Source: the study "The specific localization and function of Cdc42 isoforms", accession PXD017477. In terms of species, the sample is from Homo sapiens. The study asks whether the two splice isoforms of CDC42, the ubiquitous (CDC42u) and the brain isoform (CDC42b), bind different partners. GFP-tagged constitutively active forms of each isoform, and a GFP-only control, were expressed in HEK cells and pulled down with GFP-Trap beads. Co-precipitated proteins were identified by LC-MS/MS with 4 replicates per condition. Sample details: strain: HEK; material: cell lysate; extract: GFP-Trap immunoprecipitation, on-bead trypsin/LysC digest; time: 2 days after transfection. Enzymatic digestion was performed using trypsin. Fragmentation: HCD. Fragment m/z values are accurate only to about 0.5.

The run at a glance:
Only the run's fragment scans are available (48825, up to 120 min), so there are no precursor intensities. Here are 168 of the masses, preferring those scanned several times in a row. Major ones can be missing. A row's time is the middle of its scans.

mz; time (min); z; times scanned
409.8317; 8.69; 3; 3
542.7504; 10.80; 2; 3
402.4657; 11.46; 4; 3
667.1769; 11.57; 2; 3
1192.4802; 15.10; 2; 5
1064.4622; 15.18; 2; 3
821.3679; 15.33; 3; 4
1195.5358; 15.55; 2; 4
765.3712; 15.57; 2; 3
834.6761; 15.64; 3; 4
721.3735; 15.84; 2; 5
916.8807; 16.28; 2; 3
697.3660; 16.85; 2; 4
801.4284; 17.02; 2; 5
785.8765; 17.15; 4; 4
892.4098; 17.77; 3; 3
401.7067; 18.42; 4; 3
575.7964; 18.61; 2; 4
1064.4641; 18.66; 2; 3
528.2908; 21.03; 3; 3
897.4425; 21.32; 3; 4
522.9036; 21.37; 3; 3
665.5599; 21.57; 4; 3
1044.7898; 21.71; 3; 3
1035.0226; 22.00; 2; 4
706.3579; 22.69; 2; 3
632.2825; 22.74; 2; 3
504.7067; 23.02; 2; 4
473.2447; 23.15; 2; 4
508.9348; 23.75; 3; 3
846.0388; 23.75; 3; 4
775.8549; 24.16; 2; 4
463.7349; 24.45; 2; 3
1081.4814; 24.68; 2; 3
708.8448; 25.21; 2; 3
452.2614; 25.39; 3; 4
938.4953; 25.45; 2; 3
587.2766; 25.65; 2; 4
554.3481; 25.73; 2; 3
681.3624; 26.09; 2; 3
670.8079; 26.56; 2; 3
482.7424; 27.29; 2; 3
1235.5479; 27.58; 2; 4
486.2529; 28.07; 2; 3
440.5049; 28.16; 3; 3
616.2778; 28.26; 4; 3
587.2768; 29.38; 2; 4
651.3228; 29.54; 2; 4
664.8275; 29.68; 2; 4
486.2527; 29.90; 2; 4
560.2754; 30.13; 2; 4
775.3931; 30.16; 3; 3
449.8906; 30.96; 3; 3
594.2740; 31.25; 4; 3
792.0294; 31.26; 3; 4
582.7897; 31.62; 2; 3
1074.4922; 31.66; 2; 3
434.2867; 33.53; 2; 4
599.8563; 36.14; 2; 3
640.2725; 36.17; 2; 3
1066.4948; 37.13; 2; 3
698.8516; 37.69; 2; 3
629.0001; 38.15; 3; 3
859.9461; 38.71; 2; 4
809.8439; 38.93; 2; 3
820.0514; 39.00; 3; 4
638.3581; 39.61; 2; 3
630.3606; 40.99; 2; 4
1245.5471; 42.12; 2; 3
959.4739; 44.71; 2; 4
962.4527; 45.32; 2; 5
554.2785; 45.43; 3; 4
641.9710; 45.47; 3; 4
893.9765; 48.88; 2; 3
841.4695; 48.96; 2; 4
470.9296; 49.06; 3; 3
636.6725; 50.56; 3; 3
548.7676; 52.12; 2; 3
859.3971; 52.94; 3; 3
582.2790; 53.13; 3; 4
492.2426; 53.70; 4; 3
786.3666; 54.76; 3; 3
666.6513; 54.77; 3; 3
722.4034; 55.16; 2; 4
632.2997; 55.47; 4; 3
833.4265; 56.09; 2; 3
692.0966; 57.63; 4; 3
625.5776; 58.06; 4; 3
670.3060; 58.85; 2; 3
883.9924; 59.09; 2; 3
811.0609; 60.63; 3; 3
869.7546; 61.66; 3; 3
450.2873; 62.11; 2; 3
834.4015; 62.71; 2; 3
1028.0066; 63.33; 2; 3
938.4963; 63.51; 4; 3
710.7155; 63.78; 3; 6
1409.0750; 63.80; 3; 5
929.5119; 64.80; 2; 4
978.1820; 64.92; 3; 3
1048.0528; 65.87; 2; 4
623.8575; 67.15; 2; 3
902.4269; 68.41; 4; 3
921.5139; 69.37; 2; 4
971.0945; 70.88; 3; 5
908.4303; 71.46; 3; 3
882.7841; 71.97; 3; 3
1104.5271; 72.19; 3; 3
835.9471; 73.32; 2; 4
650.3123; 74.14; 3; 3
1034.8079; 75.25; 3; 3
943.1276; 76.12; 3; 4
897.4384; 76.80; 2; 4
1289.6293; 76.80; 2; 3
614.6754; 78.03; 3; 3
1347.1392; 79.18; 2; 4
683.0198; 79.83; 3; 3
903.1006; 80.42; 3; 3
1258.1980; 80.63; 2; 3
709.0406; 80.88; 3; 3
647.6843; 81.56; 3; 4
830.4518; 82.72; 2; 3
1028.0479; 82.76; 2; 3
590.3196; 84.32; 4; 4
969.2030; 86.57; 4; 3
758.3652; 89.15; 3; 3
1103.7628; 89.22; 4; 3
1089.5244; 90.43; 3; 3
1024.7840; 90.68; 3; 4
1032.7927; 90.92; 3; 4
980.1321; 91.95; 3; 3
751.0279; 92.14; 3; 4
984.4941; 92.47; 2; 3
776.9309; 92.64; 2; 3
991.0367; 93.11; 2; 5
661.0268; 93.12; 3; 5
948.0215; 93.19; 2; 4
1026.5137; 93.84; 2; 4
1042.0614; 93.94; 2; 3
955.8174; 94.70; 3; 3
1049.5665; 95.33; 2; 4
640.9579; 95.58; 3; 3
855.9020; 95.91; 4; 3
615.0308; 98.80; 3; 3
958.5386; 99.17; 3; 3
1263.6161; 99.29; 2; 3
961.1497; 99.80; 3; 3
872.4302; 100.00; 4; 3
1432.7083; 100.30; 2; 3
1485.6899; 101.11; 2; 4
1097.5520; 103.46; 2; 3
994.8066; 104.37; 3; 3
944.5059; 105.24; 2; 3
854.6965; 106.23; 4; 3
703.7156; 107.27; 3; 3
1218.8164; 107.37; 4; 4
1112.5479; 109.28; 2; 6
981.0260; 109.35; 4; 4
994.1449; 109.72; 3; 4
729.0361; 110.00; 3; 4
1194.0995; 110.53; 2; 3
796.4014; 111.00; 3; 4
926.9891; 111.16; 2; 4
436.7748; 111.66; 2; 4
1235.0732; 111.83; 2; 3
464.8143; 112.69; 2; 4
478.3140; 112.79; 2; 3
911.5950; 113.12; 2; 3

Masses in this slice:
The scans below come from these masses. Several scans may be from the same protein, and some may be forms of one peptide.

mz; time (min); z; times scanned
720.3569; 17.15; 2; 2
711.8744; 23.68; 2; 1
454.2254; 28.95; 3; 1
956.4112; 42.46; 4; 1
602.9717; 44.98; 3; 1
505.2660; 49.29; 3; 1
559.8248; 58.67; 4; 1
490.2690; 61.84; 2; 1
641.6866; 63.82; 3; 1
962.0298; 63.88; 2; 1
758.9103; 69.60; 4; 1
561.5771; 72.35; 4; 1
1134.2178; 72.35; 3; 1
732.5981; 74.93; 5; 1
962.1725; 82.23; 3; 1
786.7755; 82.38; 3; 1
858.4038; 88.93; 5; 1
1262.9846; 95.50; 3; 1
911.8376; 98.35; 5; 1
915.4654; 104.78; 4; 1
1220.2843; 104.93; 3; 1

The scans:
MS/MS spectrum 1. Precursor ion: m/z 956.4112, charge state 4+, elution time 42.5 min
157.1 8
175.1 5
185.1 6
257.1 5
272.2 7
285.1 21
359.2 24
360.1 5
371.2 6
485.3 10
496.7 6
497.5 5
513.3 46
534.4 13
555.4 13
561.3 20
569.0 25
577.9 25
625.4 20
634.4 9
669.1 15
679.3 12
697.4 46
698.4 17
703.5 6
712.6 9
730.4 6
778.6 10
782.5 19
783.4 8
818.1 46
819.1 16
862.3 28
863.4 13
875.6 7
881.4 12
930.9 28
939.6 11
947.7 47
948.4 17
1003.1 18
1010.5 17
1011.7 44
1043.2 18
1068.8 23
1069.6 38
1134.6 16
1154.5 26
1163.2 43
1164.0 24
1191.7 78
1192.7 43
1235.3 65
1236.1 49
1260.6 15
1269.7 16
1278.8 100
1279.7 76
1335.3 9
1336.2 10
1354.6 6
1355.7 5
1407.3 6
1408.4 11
Fragment annotation: 1278.8 -> y25^2+, 1191.7 -> y23^2+, 1235.3 -> y24^2+, 947.7 -> y18^2+, 513.3 -> b4, 818.1 -> y15^2+, 697.4 -> b6, 1011.7 -> y19^2+, 1163.2 -> y22^2+, 862.3 -> y8, 1154.5 -> b11, 577.9 -> b11^2+, 359.2 -> y3, 1068.8 -> y20^2+, 285.1 -> b2, 561.3 -> y5, 782.5 -> y14^2+, 698.4 -> b6 isotope, 1010.5 -> b9, 1134.6 -> y21^2+, 1269.7 -> y25-18^2+, 534.4 -> b10^2+, 881.4 -> b8, 679.3 -> b6-18, 778.6 -> b16^2+, 634.4 -> b12^2+, 1335.3 -> y26^2+, 157.1 -> y1-18, 875.6 -> y16^2+, 272.2 -> y2, 1407.3 -> y28^2+, 1354.6 -> b13, 360.1 -> y3 isotope, 1355.7 -> b13 isotope, 175.1 -> y1
Likeliest peptide: RQPMPSPSEGSLSSGGMDQGSDAPARDFDGEDSDSPR
Conf.: high
From: Serine/threonine-protein kinase MRCK alpha (CDC42BPA, Q5VT25)

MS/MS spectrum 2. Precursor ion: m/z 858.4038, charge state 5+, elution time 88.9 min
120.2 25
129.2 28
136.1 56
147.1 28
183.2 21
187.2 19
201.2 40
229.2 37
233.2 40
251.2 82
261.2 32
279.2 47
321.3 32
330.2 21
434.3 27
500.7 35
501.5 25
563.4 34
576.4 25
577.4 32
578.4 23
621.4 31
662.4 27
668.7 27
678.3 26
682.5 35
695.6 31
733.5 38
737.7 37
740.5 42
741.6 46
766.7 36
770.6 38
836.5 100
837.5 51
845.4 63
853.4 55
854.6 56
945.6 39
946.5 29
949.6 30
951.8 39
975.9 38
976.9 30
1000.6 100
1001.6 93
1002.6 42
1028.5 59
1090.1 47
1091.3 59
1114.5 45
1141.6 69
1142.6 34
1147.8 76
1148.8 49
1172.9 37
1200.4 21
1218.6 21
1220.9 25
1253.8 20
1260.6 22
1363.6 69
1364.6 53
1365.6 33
Fragment annotation: 836.5 -> y8, 1363.6 -> y13, 845.4 -> b8, 136.1 -> Y immonium, 854.6 -> prec-18^5+, 1364.6 -> y13 isotope, 837.5 -> y8 isotope, 1090.1 -> b29^3+, 233.2 -> a2, 945.6 -> b17^2+, 733.5 -> y7, 975.9 -> b26^3+, 682.5 -> y13^2+, 563.4 -> y5, 321.3 -> y3, 261.2 -> b2, 949.6 -> y9, 147.1 -> y1, 129.2 -> y1-18, 662.4 -> y6, 434.3 -> y4, 120.2 -> F immonium
Likeliest peptide: YPLNGEGNPYSMLHSNDHTLSFIAHQPMDAICAVEISSK as its M+1 isotope
Conf.: low
Other contenders: YPLN[+0.9840]GEGNPYSMLHSNDHTLSFIAHQPMDAICAVEISSK [very low]; YPLNGEGNPYSMLHSN[+0.9840]DHTLSFIAHQPMDAICAVEISSK [very low]; YPLNGEGNPYSMLHSNDHTLSFIAHQ[+0.9840]PMDAICAVEISSK [very low]
From: Serine/threonine-protein kinase MRCK alpha (CDC42BPA, Q5VT25)

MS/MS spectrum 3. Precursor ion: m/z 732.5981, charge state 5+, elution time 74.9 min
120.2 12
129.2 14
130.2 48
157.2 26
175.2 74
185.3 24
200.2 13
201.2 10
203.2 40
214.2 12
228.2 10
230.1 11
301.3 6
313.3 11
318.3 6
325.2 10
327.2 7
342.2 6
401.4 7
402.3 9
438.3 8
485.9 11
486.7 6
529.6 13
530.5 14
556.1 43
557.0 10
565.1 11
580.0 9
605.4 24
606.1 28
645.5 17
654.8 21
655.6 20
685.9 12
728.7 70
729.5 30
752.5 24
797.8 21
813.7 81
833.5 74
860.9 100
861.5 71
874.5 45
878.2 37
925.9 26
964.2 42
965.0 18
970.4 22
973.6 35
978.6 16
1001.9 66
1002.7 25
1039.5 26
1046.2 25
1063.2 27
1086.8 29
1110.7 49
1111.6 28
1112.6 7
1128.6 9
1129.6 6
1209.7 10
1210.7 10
Fragment annotation: 813.7 -> y14^2+, 175.2 -> y1, 1001.9 -> y26^3+, 1110.7 -> y9, 874.5 -> y7, 556.1 -> y9^2+, 964.2 -> y25^3+, 203.2 -> b2, 878.2 -> y15^2+, 973.6 -> y8, 1111.6 -> y9 isotope, 1063.2 -> y28^3+, 925.9 -> y24^3+, 1039.5 -> y27^3+, 1046.2 -> b20^2+, 752.5 -> b8-18, 605.4 -> y10^2+, 645.5 -> y5, 530.5 -> y4, 120.2 -> F immonium, 685.9 -> y18^3+, 313.3 -> b3-18, 1209.7 -> y10, 402.3 -> b4, 401.4 -> y3
Likeliest peptide: TTQAAAIIDHERIALGNEEGLFVVHVTKDEIIR
Conf.: high
From: Serine/threonine-protein kinase MRCK alpha (CDC42BPA, Q5VT25)

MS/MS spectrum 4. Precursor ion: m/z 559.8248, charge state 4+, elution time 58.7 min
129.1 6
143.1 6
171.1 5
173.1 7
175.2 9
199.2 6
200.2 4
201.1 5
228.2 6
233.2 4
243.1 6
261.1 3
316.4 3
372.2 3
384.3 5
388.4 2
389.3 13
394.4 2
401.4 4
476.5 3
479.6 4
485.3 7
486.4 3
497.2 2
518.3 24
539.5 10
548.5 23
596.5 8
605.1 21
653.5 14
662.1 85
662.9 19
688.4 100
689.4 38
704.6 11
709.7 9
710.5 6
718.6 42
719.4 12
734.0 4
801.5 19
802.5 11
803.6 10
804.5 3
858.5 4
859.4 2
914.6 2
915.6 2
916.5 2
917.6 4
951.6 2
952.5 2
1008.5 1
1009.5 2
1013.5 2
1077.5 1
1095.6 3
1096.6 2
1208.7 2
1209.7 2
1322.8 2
Fragment annotation: 688.4 -> y6, 662.1 -> b12^2+, 718.6 -> b13^2+, 689.4 -> y6 isotope, 518.3 -> y4, 548.5 -> b10^2+, 605.1 -> b11^2+, 801.5 -> y7, 389.3 -> y3, 802.5 -> y7 isotope, 539.5 -> b10-18^2+, 175.2 -> y1, 709.7 -> b13-18^2+, 228.2 -> b2, 384.3 -> b3, 401.4 -> y7^2+, 1095.6 -> b10, 316.4 -> y5^2+, 372.2 -> y3-17, 476.5 -> b8^2+, 915.6 -> b17-18^2+, 914.6 -> y8, 951.6 -> b8, 1208.7 -> b11, 1209.7 -> b11 isotope, 1096.6 -> b10 isotope, 1322.8 -> b12, 1008.5 -> b9
Likeliest peptide: KVRPLNNEGSLNLLGLETIR
Conf.: high
From: Serine/threonine-protein kinase MRCK alpha (CDC42BPA, Q5VT25)

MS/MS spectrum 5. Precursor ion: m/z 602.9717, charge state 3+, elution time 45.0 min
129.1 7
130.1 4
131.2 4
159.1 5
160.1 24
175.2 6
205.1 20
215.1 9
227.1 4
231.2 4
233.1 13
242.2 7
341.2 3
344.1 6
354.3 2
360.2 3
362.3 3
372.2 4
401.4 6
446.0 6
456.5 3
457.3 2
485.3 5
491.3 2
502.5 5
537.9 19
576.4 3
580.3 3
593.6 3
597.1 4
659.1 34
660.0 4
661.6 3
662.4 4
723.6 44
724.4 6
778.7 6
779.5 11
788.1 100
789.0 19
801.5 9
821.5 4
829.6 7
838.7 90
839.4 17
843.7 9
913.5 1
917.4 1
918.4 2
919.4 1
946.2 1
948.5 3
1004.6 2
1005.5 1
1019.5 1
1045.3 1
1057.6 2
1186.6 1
Fragment annotation: 788.1 -> y14^2+, 838.7 -> y15^2+, 723.6 -> y13^2+, 659.1 -> y12^2+, 205.1 -> a2, 537.9 -> y10^2+, 233.1 -> b2, 215.1 -> b2-18, 175.2 -> y1, 344.1 -> b3-18, 446.0 -> y8^2+, 502.5 -> y9^2+, 597.1 -> prec-18^3+, 362.3 -> b3, 491.3 -> b4, 917.4 -> b8
Likeliest peptide: MTEELEALRNSSLGTR
Conf.: high
From: Serine/threonine-protein kinase MRCK alpha (CDC42BPA, Q5VT25)

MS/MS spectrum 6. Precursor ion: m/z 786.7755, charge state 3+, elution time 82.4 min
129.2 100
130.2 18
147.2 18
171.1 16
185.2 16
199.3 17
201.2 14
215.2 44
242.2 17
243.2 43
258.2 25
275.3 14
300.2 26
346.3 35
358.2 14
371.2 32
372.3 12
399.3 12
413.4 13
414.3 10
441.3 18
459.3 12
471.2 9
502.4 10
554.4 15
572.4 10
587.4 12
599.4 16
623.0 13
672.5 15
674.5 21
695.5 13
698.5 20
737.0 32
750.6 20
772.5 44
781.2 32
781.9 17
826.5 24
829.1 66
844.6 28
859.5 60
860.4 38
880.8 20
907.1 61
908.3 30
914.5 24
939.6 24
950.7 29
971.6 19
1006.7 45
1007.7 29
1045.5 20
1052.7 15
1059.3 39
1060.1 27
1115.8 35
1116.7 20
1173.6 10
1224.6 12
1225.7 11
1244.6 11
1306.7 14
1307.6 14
Fragment annotation: 129.2 -> y1-18, 859.5 -> y8, 1006.7 -> y9, 1059.3 -> y19^2+, 860.4 -> y8 isotope, 1115.8 -> y20^2+, 346.3 -> y3, 781.2 -> prec-18^3+, 371.2 -> b3, 1007.7 -> y9 isotope, 300.2 -> b5^2+, 258.2 -> y2-17, 826.5 -> b7, 939.6 -> b8, 750.6 -> b13^2+, 698.5 -> b6, 880.8 -> y16^2+, 147.2 -> y1, 242.2 -> b2, 599.4 -> b5, 554.4 -> y15^3+, 1052.7 -> b9, 1306.7 -> y12, 1307.6 -> y12 isotope, 275.3 -> y2, 695.5 -> b19^3+, 587.4 -> y16^3+
Likeliest peptide: KLEEVVQILGDKFPCTLVAQK
Conf.: fairly high
From: Inosine triphosphate pyrophosphatase (ITPA, Q9BY32)

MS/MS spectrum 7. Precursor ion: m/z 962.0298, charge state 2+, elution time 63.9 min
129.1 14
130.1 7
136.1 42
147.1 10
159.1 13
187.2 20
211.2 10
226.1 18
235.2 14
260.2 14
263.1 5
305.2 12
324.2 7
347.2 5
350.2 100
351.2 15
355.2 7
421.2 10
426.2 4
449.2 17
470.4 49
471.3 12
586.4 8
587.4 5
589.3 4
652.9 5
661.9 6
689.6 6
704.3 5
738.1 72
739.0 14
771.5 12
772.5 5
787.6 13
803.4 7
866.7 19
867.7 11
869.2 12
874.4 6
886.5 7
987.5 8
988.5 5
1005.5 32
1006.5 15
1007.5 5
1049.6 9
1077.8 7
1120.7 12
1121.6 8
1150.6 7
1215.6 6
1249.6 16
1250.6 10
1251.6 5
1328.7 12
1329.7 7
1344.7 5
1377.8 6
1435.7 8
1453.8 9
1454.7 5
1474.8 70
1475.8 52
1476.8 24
Fragment annotation: 350.2 -> b3, 738.1 -> y13^2+, 1474.8 -> y13, 1475.8 -> y13 isotope, 470.4 -> y4, 136.1 -> Y immonium, 187.2 -> b2, 449.2 -> b4, 1249.6 -> y11, 351.2 -> b3 isotope, 260.2 -> y2, 129.1 -> y1-18, 787.6 -> y14^2+, 159.1 -> a2, 471.3 -> y4 isotope, 771.5 -> y7, 1120.7 -> y10, 869.2 -> y15^2+, 1250.6 -> y11 isotope, 421.2 -> a4, 147.1 -> y1, 1049.6 -> y9, 1453.8 -> b13, 1435.7 -> b13-18, 1121.6 -> y10 isotope, 355.2 -> y3-18, 803.4 -> b7, 886.5 -> y8, 689.6 -> y12^2+, 874.4 -> b8, 1377.8 -> y12, 772.5 -> y7 isotope, 1454.7 -> b13 isotope
Likeliest peptide: SVYVPKEAYDSTLPLIK
Conf.: high
From: Serine/threonine-protein kinase MRCK alpha (CDC42BPA, Q5VT25)

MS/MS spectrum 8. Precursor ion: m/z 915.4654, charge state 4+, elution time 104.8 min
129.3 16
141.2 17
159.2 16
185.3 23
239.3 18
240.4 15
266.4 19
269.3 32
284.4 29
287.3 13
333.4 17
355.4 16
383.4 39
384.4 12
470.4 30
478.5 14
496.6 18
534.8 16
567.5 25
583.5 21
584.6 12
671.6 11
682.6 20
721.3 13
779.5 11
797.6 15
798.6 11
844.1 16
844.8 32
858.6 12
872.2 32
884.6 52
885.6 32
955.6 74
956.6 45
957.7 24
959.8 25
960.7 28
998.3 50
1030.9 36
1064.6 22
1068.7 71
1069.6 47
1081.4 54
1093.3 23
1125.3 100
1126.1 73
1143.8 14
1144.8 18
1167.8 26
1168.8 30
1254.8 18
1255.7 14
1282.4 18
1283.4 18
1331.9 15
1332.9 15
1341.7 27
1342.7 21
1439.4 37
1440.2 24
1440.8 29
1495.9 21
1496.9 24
Fragment annotation: 1125.3 -> y31^3+, 955.6 -> y9, 1068.7 -> y10, 884.6 -> y8, 1069.6 -> y10 isotope, 956.6 -> y9 isotope, 1439.4 -> y26^2+, 1030.9 -> y28^3+, 269.3 -> b3-18, 885.6 -> y8 isotope, 470.4 -> y4, 1440.8 -> y14, 1341.7 -> y13, 1167.8 -> y11, 1495.9 -> y27^2+, 1342.7 -> y13 isotope, 583.5 -> y5, 682.6 -> y6, 1254.8 -> y12, 1282.4 -> y23^2+, 141.2 -> b2-18, 333.4 -> y3, 159.2 -> b2, 534.8 -> y10^2+, 797.6 -> y7, 1331.9 -> y24^2+, 478.5 -> y9^2+, 1255.7 -> y12 isotope, 721.3 -> y14^2+, 287.3 -> b3, 671.6 -> y13^2+, 779.5 -> y7-18 or y21^3+
Likeliest peptide: ASQPSVVISQVIDMRDEEFSVSSVLASDVIHASR
Conf.: high
From: Serine/threonine-protein kinase MRCK alpha (CDC42BPA, Q5VT25)

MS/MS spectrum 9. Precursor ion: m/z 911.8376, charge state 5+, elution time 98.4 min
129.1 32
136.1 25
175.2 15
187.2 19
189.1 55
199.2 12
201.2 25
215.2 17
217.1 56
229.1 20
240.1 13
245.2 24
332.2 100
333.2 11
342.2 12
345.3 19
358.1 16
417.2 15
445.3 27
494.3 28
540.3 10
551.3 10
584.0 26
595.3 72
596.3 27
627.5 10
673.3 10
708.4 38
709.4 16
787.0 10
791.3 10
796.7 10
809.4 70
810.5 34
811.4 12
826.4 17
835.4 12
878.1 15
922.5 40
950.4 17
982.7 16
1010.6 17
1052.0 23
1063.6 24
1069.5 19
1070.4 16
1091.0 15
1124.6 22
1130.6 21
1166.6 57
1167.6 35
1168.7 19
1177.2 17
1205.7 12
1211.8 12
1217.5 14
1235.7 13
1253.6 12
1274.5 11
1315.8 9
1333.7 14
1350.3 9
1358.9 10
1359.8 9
Fragment annotation: 332.2 -> b3, 595.3 -> y5, 809.4 -> y7, 1166.6 -> y10, 217.1 -> b2, 189.1 -> a2, 922.5 -> y8, 708.4 -> y6, 1167.6 -> y10 isotope, 810.5 -> y7 isotope, 494.3 -> y4, 445.3 -> b4, 596.3 -> y5 isotope, 584.0 -> y10^2+, 136.1 -> Y immonium, 1069.5 -> y9 or y18^2+, 709.4 -> y6 isotope, 175.2 -> y1, 417.2 -> a4, 1235.7 -> y11-18, 199.2 -> b2-18, 1253.6 -> y11, 1358.9 -> y23^2+, 540.3 -> b5-18, 627.5 -> y11^2+, 673.3 -> b6
Likeliest peptide: SEDLLDYGPFRDVPAYSQDTFKVHYENNSPFLTITSMTR as its M+1 isotope
Conf.: fairly high
From: Dolichyl-diphosphooligosaccharide--protein glycosyltransferase subunit 1 (RPN1, P04843)

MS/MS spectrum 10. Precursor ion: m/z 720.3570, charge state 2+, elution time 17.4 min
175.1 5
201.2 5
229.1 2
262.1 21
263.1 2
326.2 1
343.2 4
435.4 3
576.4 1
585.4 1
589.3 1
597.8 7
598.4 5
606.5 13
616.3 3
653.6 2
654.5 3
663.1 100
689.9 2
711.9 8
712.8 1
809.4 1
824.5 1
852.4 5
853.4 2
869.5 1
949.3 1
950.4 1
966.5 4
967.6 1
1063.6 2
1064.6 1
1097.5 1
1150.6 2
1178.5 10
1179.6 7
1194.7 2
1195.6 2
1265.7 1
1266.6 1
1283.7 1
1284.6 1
Fragment annotation: 663.1 -> y11^2+, 262.1 -> y2, 606.5 -> y10^2+, 1178.5 -> b10, 1179.6 -> b10 isotope, 201.2 -> a2, 598.4 -> y5-18, 175.1 -> y1, 852.4 -> y7-17, 966.5 -> y8-17, 616.3 -> y5, 435.4 -> y7^2+, 229.1 -> b2, 853.4 -> y7-17 isotope, 1194.7 -> y10-17, 1195.6 -> y10-17 isotope, 967.6 -> y8-17 isotope
Likeliest peptide: DLPMNPRPQESR
Conf.: high
From: Serine/threonine-protein kinase MRCK alpha (CDC42BPA, Q5VT25)

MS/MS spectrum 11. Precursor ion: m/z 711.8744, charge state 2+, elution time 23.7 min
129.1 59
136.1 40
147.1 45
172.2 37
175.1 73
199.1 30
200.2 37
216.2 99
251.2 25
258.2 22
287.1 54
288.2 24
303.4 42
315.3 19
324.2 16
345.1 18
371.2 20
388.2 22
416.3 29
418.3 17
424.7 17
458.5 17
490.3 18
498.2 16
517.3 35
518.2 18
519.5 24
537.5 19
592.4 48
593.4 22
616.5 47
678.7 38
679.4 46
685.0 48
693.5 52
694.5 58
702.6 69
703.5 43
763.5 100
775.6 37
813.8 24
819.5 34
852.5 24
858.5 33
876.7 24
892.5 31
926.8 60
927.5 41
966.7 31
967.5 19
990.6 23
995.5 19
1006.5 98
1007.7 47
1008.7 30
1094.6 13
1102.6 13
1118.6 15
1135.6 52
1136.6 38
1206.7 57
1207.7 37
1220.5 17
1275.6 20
Fragment annotation: 216.2 -> b2, 175.1 -> y1, 702.6 -> prec-18^2+, 1135.6 -> b11, 592.4 -> y6, 136.1 -> Y immonium, 1136.6 -> b11 isotope, 1207.7 -> y11, 199.1 -> b2-17, 416.3 -> b7^2+, 593.4 -> y6 isotope, 537.5 -> b5-18, 345.1 -> b3 or y3, 458.5 -> b4, 1118.6 -> b11-17
Likeliest peptide: SKELPLYCSGGLR
Conf.: fairly high
From: Beclin-1 (BECN1, Q14457)

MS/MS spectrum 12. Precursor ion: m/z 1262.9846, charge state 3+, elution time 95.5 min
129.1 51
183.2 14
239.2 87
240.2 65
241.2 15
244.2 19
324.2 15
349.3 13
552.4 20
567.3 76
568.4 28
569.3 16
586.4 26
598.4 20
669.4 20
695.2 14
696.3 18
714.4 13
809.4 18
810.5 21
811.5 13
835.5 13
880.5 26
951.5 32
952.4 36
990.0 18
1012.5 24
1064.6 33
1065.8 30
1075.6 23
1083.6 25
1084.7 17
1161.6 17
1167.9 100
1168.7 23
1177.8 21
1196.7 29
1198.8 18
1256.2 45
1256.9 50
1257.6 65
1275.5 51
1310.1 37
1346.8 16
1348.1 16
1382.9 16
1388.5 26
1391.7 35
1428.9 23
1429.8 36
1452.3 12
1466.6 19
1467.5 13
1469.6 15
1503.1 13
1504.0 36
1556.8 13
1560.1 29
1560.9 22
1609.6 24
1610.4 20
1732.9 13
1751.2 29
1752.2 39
Compared with scan 8, this peptide measures about 128.10 Da heavier. Shifted by that mass: that scan's y4 to 598.4 (y5 here), y6 to 810.5 (y7 here), y8 to 1012.5 (y9 here), y9 to 1083.6 (y10 here), y10 to 1196.7 (y11 here).
Fragment annotation: 1167.9 -> y32^3+, 129.1 -> y1-18, 1256.9 -> prec-18^3+, 1196.7 -> y11, 1751.2 -> y32^2+, 1560.1 -> y28^2+, 1388.5 -> b26^2+, 1083.6 -> y10, 1012.5 -> y9, 1609.6 -> y29^2+, 810.5 -> y7, 598.4 -> y5, 669.4 -> b7, 1084.7 -> y10 isotope, 1382.9 -> y13, 1469.6 -> y14, 1503.1 -> y27^2+, 811.5 -> y7 isotope
Likeliest peptide: ASQPSVVISQVIDMRDEEFSVSSVLASDVIHASRK
Conf.: fairly high
From: Serine/threonine-protein kinase MRCK alpha (CDC42BPA, Q5VT25)

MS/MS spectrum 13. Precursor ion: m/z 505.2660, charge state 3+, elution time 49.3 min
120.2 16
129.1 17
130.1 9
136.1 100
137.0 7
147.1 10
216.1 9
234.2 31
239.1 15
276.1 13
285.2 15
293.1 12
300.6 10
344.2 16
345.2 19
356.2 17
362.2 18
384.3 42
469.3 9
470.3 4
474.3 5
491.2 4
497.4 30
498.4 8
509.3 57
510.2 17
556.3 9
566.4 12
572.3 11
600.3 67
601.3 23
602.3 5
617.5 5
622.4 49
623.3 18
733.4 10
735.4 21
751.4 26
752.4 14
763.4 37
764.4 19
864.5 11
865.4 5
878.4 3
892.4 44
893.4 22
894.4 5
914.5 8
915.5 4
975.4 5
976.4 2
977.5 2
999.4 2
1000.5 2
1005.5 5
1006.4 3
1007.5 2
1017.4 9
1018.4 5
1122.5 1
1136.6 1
Fragment annotation: 136.1 -> Y immonium, 600.3 -> b5, 509.3 -> y4, 622.4 -> y5, 892.4 -> b7, 384.3 -> b3, 763.4 -> b6, 234.2 -> y2, 497.4 -> b4, 751.4 -> y6, 601.3 -> b5 isotope, 893.4 -> b7 isotope, 345.2 -> y3-17, 764.4 -> b6 isotope, 362.2 -> y3, 623.3 -> y5 isotope, 129.1 -> a1 or y1-18, 510.2 -> y4 isotope, 356.2 -> a3, 120.2 -> F immonium, 344.2 -> y3-18, 285.2 -> b2, 752.4 -> y6 isotope, 572.3 -> a5, 300.6 -> b5^2+, 147.1 -> y1, 733.4 -> y6-18, 469.3 -> a4, 216.1 -> y2-18, 1017.4 -> y8, 914.5 -> y7, 498.4 -> b4 isotope, 1018.4 -> y8 isotope, 1005.5 -> b8, 915.5 -> y7 isotope, 491.2 -> y4-18, 1006.4 -> b8 isotope, 999.4 -> y8-18, 1000.5 -> y8-18 isotope
Likeliest peptide: RQVLCYELFQSK
Conf.: fairly high
From: Serine/threonine-protein kinase MRCK alpha (CDC42BPA, Q5VT25)

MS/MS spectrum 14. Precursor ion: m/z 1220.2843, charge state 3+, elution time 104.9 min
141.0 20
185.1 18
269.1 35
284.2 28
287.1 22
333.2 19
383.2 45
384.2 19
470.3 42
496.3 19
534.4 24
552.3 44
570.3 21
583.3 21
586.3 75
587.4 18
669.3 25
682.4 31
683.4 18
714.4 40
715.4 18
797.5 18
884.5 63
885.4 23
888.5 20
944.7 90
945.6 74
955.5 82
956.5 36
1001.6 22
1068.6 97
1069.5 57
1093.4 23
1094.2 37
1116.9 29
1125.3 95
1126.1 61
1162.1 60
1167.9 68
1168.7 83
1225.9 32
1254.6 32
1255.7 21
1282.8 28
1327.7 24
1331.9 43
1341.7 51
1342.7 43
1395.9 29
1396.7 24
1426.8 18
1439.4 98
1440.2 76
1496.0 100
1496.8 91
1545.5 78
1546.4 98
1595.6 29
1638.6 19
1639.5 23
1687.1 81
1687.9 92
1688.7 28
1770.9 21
The same neutral mass as scan 8, at another charge and at about the same time. Recurring here: that scan's y9, y10, y12, y13, y24^2+, y26^2+, y27^2+ and y31^3+.
Fragment annotation: 1496.0 -> y27^2+, 1439.4 -> y26^2+, 1068.6 -> y10, 1125.3 -> y31^3+, 955.5 -> y9, 1687.1 -> y31^2+, 1545.5 -> y28^2+, 884.5 -> y8, 1069.5 -> y10 isotope, 1341.7 -> y13, 552.3 -> b6-18, 1342.7 -> y13 isotope, 1331.9 -> y24^2+, 470.3 -> y4, 956.5 -> y9 isotope, 269.1 -> b3-18, 1225.9 -> y22^2+, 1254.6 -> y12, 682.4 -> y6, 1395.9 -> y25^2+, 1595.6 -> b30^2+, 669.3 -> b7, 885.4 -> y8 isotope, 287.1 -> b3, 1255.7 -> y12 isotope, 583.3 -> y5, 570.3 -> b6, 141.0 -> b2-18, 888.5 -> y24^3+, 1638.6 -> y30^2+, 333.2 -> y3, 797.5 -> y7, 683.4 -> y6 isotope
Likeliest peptide: ASQPSVVISQVIDMRDEEFSVSSVLASDVIHASR
Conf.: high
From: Serine/threonine-protein kinase MRCK alpha (CDC42BPA, Q5VT25)

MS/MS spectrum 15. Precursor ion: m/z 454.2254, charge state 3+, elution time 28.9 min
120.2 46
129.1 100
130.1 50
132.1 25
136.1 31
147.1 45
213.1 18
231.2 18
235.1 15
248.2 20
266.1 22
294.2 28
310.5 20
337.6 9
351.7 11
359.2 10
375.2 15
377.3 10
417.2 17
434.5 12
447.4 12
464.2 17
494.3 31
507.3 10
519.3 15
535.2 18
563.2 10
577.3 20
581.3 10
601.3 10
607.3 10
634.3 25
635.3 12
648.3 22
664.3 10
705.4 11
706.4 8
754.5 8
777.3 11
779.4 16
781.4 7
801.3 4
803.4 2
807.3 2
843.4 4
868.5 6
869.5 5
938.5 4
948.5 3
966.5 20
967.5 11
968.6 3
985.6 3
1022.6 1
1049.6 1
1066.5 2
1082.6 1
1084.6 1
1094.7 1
Fragment annotation: 129.1 -> y1-18, 120.2 -> F immonium, 147.1 -> y1, 136.1 -> Y immonium, 248.2 -> y2, 577.3 -> y5, 231.2 -> b2 or y2-17, 213.1 -> b2-18, 464.2 -> y4, 705.4 -> y6, 359.2 -> y3-18, 377.3 -> y3, 868.5 -> y7
Likeliest peptide: ETDFYKLSETK
Conf.: high
From: Serine/threonine-protein kinase MRCK alpha (CDC42BPA, Q5VT25)

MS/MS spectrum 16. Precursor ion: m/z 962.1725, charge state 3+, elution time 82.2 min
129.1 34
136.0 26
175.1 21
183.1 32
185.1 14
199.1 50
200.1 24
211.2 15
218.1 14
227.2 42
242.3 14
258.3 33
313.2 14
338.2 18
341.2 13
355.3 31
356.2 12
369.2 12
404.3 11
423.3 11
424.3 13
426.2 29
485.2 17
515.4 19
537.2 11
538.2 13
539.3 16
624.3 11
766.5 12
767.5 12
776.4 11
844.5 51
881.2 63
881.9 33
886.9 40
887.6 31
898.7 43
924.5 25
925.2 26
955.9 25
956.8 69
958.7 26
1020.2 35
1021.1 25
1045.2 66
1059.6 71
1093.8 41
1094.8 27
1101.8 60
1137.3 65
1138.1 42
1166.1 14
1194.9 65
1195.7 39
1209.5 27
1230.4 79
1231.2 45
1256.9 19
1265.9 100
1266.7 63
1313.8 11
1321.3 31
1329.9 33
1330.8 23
Fragment annotation: 1265.9 -> y22^2+, 1230.4 -> y21^2+, 1194.9 -> y20^2+, 1137.3 -> y19^2+, 844.5 -> y22^3+, 199.1 -> a2, 898.7 -> y15^2+, 227.2 -> b2, 1093.8 -> y18^2+, 886.9 -> y23^3+, 1020.2 -> y17^2+, 258.3 -> y4^2+, 1329.9 -> y23^2+, 355.3 -> b3, 426.2 -> b4, 924.5 -> y24^3+, 955.9 -> y16^2+, 175.1 -> y1, 515.4 -> y4, 338.2 -> b3-17, 313.2 -> y2-18, 423.3 -> y7^2+
Likeliest peptide: LLQAADSFKDQTFFLSQVSQDALRR
Conf.: high
From: Mitochondrial tRNA-specific 2-thiouridylase 1 (TRMU, O75648)

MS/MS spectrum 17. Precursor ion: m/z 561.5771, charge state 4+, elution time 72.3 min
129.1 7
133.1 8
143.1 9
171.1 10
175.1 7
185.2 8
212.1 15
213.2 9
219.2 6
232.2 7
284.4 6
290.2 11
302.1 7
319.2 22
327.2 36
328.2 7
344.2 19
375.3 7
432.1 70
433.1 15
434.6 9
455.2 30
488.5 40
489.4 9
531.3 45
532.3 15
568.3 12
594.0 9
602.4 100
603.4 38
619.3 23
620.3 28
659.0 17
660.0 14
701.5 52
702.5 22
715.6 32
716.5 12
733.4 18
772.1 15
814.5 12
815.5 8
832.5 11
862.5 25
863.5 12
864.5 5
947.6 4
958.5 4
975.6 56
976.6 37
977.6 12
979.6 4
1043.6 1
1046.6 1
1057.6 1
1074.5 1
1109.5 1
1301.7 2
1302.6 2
Fragment annotation: 602.4 -> y6, 432.1 -> y4, 975.6 -> b8, 701.5 -> y7, 531.3 -> y5, 488.5 -> b8^2+, 603.4 -> y6 isotope, 976.6 -> b8 isotope, 715.6 -> b12^2+, 620.3 -> b5, 862.5 -> b7, 319.2 -> y3, 702.5 -> y7 isotope, 433.1 -> y4 isotope, 532.3 -> y5 isotope, 772.1 -> b13^2+, 863.5 -> b7 isotope, 814.5 -> y8, 434.6 -> b11^3+, 594.0 -> b10^2+, 815.5 -> y8 isotope, 375.3 -> b6^2+, 232.2 -> y2, 175.1 -> y1, 958.5 -> b8-17, 947.6 -> a8, 1301.7 -> b11, 1302.6 -> b11 isotope, 1057.6 -> y10
Likeliest peptide: KIHQIELIPNDQLVAVISGR
Conf.: high
From: Serine/threonine-protein kinase MRCK alpha (CDC42BPA, Q5VT25)

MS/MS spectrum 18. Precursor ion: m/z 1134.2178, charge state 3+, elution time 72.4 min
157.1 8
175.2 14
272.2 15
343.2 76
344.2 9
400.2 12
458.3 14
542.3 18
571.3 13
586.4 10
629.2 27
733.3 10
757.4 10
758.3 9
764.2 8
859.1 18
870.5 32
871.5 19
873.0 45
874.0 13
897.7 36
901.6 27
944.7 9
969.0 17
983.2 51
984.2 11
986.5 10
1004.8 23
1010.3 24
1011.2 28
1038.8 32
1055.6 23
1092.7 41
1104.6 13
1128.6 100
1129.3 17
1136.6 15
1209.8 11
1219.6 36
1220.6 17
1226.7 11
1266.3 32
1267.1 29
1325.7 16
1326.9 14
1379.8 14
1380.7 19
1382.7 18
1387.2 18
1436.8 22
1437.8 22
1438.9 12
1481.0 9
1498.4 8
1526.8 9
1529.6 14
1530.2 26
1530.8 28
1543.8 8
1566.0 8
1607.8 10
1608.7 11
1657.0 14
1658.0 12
Fragment annotation: 1128.6 -> prec-18^3+, 343.2 -> y3, 983.2 -> b23^2+, 873.0 -> b21^2+, 897.7 -> y16^2+, 870.5 -> y7, 1266.3 -> y27^2+ or b29^2+, 1038.8 -> y20^2+, 629.2 -> b6, 901.6 -> b22^2+, 1530.2 -> b33^2+, 1010.3 -> y19^2+, 1436.8 -> y13, 1437.8 -> y13 isotope, 871.5 -> y7 isotope, 542.3 -> b5, 1382.7 -> b17, 1325.7 -> b16, 272.2 -> y2, 1379.8 -> y12, 458.3 -> y4, 1326.9 -> b16 isotope, 1657.0 -> y15, 175.2 -> y1, 571.3 -> y5, 1658.0 -> y15 isotope, 400.2 -> b3, 1608.7 -> b20 isotope, 1607.8 -> b20, 757.4 -> y6, 1566.0 -> y34^2+, 157.1 -> y1-18
Likeliest peptide: RNEAASPGSGGGGGGLGPGAHGYGPSPIDLWLDAPR
Conf.: high
From: Homeobox protein Hox-A10 (HOXA10, P31260)

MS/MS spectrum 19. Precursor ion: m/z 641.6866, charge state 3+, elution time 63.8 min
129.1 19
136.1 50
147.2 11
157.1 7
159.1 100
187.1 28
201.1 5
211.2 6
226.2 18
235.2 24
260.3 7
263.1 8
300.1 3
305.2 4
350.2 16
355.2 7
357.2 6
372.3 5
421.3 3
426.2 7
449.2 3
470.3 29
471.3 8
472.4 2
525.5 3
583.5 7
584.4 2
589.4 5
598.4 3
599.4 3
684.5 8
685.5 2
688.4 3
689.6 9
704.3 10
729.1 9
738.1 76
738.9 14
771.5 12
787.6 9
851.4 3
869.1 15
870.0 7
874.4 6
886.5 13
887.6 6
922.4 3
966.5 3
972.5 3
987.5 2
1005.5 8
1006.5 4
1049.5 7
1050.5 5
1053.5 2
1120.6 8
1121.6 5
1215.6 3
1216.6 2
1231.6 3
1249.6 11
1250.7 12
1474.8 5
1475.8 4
Same neutral mass as scan 7, at another charge and at about the same time. The peaks in common include that scan's y9, y10, y11, y12^2+, y13, y13^2+, y14^2+ and y15^2+.
Fragment annotation: 159.1 -> a2, 738.1 -> y13^2+, 136.1 -> Y immonium, 470.3 -> y4, 187.1 -> b2, 129.1 -> y1-18, 350.2 -> b3, 869.1 -> y15^2+, 886.5 -> y8, 771.5 -> y7, 1249.6 -> y11, 147.2 -> y1, 729.1 -> y13-18^2+, 787.6 -> y14^2+, 689.6 -> y12^2+, 471.3 -> y4 isotope, 1120.6 -> y10, 684.5 -> y6, 260.3 -> y2, 583.5 -> y5, 1049.5 -> y9, 874.4 -> b8, 887.6 -> y8 isotope, 1474.8 -> y13, 1121.6 -> y10 isotope, 1050.5 -> y9 isotope, 1475.8 -> y13 isotope, 449.2 -> b4, 421.3 -> a4, 584.4 -> y5 isotope, 685.5 -> y6 isotope
Likeliest peptide: SVYVPKEAYDSTLPLIK
Conf.: high
From: Serine/threonine-protein kinase MRCK alpha (CDC42BPA, Q5VT25)

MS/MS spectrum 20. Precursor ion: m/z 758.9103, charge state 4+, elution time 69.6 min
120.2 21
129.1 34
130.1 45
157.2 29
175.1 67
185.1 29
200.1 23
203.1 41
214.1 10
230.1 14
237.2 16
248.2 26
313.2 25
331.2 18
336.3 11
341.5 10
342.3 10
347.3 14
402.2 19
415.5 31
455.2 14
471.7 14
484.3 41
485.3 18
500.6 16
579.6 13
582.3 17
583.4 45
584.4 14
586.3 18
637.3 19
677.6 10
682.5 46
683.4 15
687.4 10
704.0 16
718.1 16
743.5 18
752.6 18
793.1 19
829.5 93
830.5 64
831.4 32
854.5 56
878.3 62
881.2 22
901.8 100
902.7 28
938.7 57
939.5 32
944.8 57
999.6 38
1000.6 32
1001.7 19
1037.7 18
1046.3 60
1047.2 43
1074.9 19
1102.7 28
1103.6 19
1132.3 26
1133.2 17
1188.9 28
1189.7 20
Against scan 3, the neutral mass is about 626.34 Da lighter. Shared peaks include scan 3's b2, b4 and b20^2+. Shifted by that mass, divided by the ion's charge: scan 3's y7 to 248.2 (y2 here), y8 to 347.3 (y3 here), y9 to 484.3 (y4 here), y10 to 583.4 (y5 here), y14^2+ to 500.6 (y9^2+ here).
Fragment annotation: 901.8 -> y25^3+, 829.5 -> y7, 175.1 -> a2, 830.5 -> y7 isotope, 1046.3 -> b20^2+, 854.5 -> y23^3+ or y16-18^2+, 682.5 -> y6, 583.4 -> y5, 130.1 -> y1-17, 203.1 -> b2, 484.3 -> y4, 999.6 -> y9, 129.1 -> y1-18, 415.5 -> y7^2+, 185.1 -> b2-18, 1102.7 -> b21^2+, 1188.9 -> y21^2+, 1132.3 -> y20^2+, 248.2 -> y2, 313.2 -> b3-18, 120.2 -> F immonium, 402.2 -> b4, 1074.9 -> y19^2+, 331.2 -> b3, 485.3 -> y4 isotope, 500.6 -> y9^2+, 683.4 -> y6 isotope, 230.1 -> y2-18, 347.3 -> y3, 455.2 -> b5-18, 584.4 -> y5 isotope
Likeliest peptide: TTQAAAIIDHERIALGNEEGLFVVHVTK
Conf.: high
From: Serine/threonine-protein kinase MRCK alpha (CDC42BPA, Q5VT25)

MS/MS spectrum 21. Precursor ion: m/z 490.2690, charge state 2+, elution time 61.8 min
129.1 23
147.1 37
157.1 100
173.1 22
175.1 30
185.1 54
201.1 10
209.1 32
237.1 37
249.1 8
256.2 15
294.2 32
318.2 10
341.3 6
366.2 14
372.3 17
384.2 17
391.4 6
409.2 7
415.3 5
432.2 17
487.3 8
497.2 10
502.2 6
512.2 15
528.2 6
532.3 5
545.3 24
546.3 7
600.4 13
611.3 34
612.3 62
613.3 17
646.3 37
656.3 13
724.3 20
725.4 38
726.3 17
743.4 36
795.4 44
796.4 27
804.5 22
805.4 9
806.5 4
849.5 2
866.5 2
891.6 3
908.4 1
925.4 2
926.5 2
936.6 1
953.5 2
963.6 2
Fragment annotation: 157.1 -> a2, 185.1 -> b2, 795.4 -> y7, 147.1 -> y1, 611.3 -> y5, 294.2 -> y2, 796.4 -> y7 isotope, 129.1 -> y1-18, 724.3 -> y6, 256.2 -> b3, 512.2 -> y4, 409.2 -> y3, 341.3 -> a4, 891.6 -> y8-17, 908.4 -> y8
Likeliest peptide: ALAIVCDFK
Conf.: fairly high
From: Serine/threonine-protein kinase MRCK alpha (CDC42BPA, Q5VT25)

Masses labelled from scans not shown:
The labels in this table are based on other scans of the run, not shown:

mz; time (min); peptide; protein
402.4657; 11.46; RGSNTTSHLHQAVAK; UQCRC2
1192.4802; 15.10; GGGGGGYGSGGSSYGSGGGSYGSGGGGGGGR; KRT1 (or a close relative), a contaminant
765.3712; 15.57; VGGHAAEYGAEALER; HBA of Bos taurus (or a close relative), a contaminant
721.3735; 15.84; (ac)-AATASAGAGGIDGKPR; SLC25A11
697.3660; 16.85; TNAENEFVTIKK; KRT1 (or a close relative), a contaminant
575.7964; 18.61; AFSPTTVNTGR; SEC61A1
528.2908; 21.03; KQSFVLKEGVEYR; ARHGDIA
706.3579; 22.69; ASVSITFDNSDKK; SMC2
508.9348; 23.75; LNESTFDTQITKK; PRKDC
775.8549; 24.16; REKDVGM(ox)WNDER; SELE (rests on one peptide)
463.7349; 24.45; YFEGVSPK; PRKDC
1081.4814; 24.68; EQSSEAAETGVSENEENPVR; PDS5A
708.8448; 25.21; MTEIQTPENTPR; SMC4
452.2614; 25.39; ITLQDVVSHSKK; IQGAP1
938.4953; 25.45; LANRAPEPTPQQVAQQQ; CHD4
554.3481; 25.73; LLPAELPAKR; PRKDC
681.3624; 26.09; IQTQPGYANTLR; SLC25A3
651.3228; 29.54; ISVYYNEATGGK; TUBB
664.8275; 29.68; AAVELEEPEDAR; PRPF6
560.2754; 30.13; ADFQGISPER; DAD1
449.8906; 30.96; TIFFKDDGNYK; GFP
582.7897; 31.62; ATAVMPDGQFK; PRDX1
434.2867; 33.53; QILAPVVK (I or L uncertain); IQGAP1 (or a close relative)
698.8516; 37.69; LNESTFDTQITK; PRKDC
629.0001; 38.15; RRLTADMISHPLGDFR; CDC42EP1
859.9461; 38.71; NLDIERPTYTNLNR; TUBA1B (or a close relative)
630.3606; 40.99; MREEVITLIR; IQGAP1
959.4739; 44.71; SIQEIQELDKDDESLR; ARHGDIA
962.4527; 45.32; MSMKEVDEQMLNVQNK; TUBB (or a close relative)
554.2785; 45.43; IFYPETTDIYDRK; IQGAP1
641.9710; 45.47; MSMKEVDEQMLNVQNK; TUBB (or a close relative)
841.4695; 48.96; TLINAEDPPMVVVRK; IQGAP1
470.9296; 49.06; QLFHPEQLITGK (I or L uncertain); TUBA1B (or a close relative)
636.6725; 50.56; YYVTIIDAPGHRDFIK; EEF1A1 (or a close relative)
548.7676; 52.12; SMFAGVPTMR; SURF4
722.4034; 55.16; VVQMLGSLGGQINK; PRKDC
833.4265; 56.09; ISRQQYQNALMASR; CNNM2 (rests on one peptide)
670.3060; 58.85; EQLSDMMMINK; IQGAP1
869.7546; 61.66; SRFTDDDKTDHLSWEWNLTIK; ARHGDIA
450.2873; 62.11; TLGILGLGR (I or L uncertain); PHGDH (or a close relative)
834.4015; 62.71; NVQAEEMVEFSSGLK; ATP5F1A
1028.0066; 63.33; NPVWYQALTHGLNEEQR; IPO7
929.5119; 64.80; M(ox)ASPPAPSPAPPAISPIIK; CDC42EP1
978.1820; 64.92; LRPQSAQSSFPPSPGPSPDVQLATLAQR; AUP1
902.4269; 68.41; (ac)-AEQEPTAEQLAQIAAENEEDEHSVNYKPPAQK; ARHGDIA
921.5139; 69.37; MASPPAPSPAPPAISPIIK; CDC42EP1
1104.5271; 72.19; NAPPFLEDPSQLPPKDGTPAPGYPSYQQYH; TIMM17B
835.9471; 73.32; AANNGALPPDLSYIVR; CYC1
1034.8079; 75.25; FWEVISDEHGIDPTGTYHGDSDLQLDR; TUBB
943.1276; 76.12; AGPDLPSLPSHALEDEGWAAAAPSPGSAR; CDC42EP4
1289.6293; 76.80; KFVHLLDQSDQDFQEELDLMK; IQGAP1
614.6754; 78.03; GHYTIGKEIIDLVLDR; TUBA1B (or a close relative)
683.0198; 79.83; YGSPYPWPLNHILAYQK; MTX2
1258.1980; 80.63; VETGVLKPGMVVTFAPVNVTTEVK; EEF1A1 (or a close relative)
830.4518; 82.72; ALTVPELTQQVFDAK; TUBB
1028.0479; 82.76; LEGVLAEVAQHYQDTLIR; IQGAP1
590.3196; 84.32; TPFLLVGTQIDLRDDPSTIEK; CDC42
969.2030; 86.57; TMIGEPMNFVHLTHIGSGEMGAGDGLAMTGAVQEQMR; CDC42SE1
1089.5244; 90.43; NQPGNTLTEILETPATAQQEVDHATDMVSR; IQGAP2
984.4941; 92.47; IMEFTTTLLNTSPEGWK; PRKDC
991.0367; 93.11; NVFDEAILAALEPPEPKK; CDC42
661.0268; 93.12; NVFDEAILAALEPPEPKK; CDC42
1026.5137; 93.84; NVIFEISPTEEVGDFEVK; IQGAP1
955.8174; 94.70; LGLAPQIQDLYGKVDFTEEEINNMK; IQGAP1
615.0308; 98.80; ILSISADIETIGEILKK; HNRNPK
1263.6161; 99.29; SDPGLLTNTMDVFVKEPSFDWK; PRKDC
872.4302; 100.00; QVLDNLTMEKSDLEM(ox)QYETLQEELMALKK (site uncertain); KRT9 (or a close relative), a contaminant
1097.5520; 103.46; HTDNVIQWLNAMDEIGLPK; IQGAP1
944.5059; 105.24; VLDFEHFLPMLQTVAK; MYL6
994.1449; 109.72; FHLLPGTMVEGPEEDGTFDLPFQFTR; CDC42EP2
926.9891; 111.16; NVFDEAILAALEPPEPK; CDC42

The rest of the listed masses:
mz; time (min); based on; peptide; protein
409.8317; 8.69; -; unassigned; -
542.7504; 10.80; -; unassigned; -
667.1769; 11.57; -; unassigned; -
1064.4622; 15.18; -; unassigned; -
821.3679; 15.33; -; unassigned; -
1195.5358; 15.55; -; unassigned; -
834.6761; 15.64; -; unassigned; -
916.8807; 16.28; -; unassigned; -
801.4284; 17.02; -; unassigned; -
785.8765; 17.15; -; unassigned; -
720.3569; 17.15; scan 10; DLPMNPRPQESR; CDC42BPA
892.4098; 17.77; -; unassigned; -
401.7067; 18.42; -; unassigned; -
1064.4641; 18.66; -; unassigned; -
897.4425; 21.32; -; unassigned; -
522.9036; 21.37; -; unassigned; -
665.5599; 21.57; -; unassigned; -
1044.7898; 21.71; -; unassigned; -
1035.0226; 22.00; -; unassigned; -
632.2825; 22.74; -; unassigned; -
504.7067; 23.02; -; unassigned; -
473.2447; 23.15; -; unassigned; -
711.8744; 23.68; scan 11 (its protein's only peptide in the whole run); SKELPLYCSGGLR; BECN1 (rests on one peptide)
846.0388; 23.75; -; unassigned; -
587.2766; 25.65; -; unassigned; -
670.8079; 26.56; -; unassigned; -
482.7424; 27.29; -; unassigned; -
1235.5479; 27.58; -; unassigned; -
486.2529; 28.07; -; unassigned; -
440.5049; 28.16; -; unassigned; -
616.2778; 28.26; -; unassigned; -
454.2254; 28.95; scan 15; ETDFYKLSETK; CDC42BPA
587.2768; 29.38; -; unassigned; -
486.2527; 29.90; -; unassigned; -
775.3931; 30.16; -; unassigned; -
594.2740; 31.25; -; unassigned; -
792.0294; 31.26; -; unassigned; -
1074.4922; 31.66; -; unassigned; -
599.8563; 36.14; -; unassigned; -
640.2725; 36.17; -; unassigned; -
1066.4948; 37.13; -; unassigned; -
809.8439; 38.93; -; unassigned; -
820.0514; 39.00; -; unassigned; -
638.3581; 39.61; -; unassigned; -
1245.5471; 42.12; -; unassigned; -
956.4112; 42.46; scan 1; RQPMPSPSEGSLSSGGMDQGSDAPARDFDGEDSDSPR; CDC42BPA
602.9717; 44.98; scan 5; MTEELEALRNSSLGTR; CDC42BPA
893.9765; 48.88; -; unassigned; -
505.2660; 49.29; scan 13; RQVLCYELFQSK; CDC42BPA
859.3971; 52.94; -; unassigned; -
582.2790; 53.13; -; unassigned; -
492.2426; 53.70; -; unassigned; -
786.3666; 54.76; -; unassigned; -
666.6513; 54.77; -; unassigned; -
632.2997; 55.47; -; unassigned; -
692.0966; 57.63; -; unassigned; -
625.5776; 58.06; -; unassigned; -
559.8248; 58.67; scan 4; KVRPLNNEGSLNLLGLETIR; CDC42BPA
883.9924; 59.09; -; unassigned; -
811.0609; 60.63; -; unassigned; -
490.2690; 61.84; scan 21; ALAIVCDFK; CDC42BPA
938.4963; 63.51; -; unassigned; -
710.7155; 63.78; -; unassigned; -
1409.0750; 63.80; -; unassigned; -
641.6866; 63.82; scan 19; SVYVPKEAYDSTLPLIK; CDC42BPA
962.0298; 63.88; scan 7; SVYVPKEAYDSTLPLIK; CDC42BPA
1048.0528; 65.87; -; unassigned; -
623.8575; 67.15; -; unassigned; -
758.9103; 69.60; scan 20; TTQAAAIIDHERIALGNEEGLFVVHVTK; CDC42BPA
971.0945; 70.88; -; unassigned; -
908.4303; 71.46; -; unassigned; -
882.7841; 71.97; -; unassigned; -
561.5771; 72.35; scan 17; KIHQIELIPNDQLVAVISGR; CDC42BPA
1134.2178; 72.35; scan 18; RNEAASPGSGGGGGGLGPGAHGYGPSPIDLWLDAPR; HOXA10
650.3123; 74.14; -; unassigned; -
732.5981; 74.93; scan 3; TTQAAAIIDHERIALGNEEGLFVVHVTKDEIIR; CDC42BPA
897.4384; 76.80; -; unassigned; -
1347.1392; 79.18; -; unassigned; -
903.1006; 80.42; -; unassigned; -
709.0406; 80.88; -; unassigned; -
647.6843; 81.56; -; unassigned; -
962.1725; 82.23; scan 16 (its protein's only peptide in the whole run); LLQAADSFKDQTFFLSQVSQDALRR; TRMU (rests on one peptide)
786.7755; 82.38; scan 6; KLEEVVQILGDKFPCTLVAQK; ITPA
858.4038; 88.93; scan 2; YPLNGEGNPYSMLHSNDHTLSFIAHQPMDAICAVEISSK as its M+1 isotope (modification uncertain); CDC42BPA
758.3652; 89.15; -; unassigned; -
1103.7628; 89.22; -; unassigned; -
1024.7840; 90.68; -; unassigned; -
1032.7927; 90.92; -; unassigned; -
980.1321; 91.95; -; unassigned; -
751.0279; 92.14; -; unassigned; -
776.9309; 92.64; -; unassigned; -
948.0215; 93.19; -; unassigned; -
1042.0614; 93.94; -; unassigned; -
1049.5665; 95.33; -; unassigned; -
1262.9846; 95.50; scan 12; ASQPSVVISQVIDMRDEEFSVSSVLASDVIHASRK; CDC42BPA
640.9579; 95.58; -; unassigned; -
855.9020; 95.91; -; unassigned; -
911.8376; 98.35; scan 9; SEDLLDYGPFRDVPAYSQDTFKVHYENNSPFLTITSMTR as its M+1 isotope; RPN1
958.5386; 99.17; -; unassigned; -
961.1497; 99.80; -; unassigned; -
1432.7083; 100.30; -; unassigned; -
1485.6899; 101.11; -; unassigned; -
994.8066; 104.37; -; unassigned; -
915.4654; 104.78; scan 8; ASQPSVVISQVIDMRDEEFSVSSVLASDVIHASR; CDC42BPA
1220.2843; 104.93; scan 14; ASQPSVVISQVIDMRDEEFSVSSVLASDVIHASR; CDC42BPA
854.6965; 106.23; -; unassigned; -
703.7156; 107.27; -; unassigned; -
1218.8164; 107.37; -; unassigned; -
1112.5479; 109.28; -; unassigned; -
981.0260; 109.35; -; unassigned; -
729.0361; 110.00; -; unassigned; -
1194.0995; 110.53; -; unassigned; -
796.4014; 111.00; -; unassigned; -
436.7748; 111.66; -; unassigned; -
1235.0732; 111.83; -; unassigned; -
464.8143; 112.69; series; probably an ethoxylated polymer, one of a series with steps of C2H4O; -
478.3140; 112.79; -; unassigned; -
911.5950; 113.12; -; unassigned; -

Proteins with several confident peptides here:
- Scans 1, 2, 3, 4, 5, 7, 8, 10, 12, 13, 14, 15, 17, 19, 20 and 21: 14 peptides of Serine/threonine-protein kinase MRCK alpha (CDC42BPA, Q5VT25). These scans cover residues 845-860, 1104-1112, 1123-1157, 1212-1261, 1267-1286, 1302-1312, 1336-1347, 1383-1421, 1488-1507, 1594-1605 and 1659-1695 of its 1732 residues.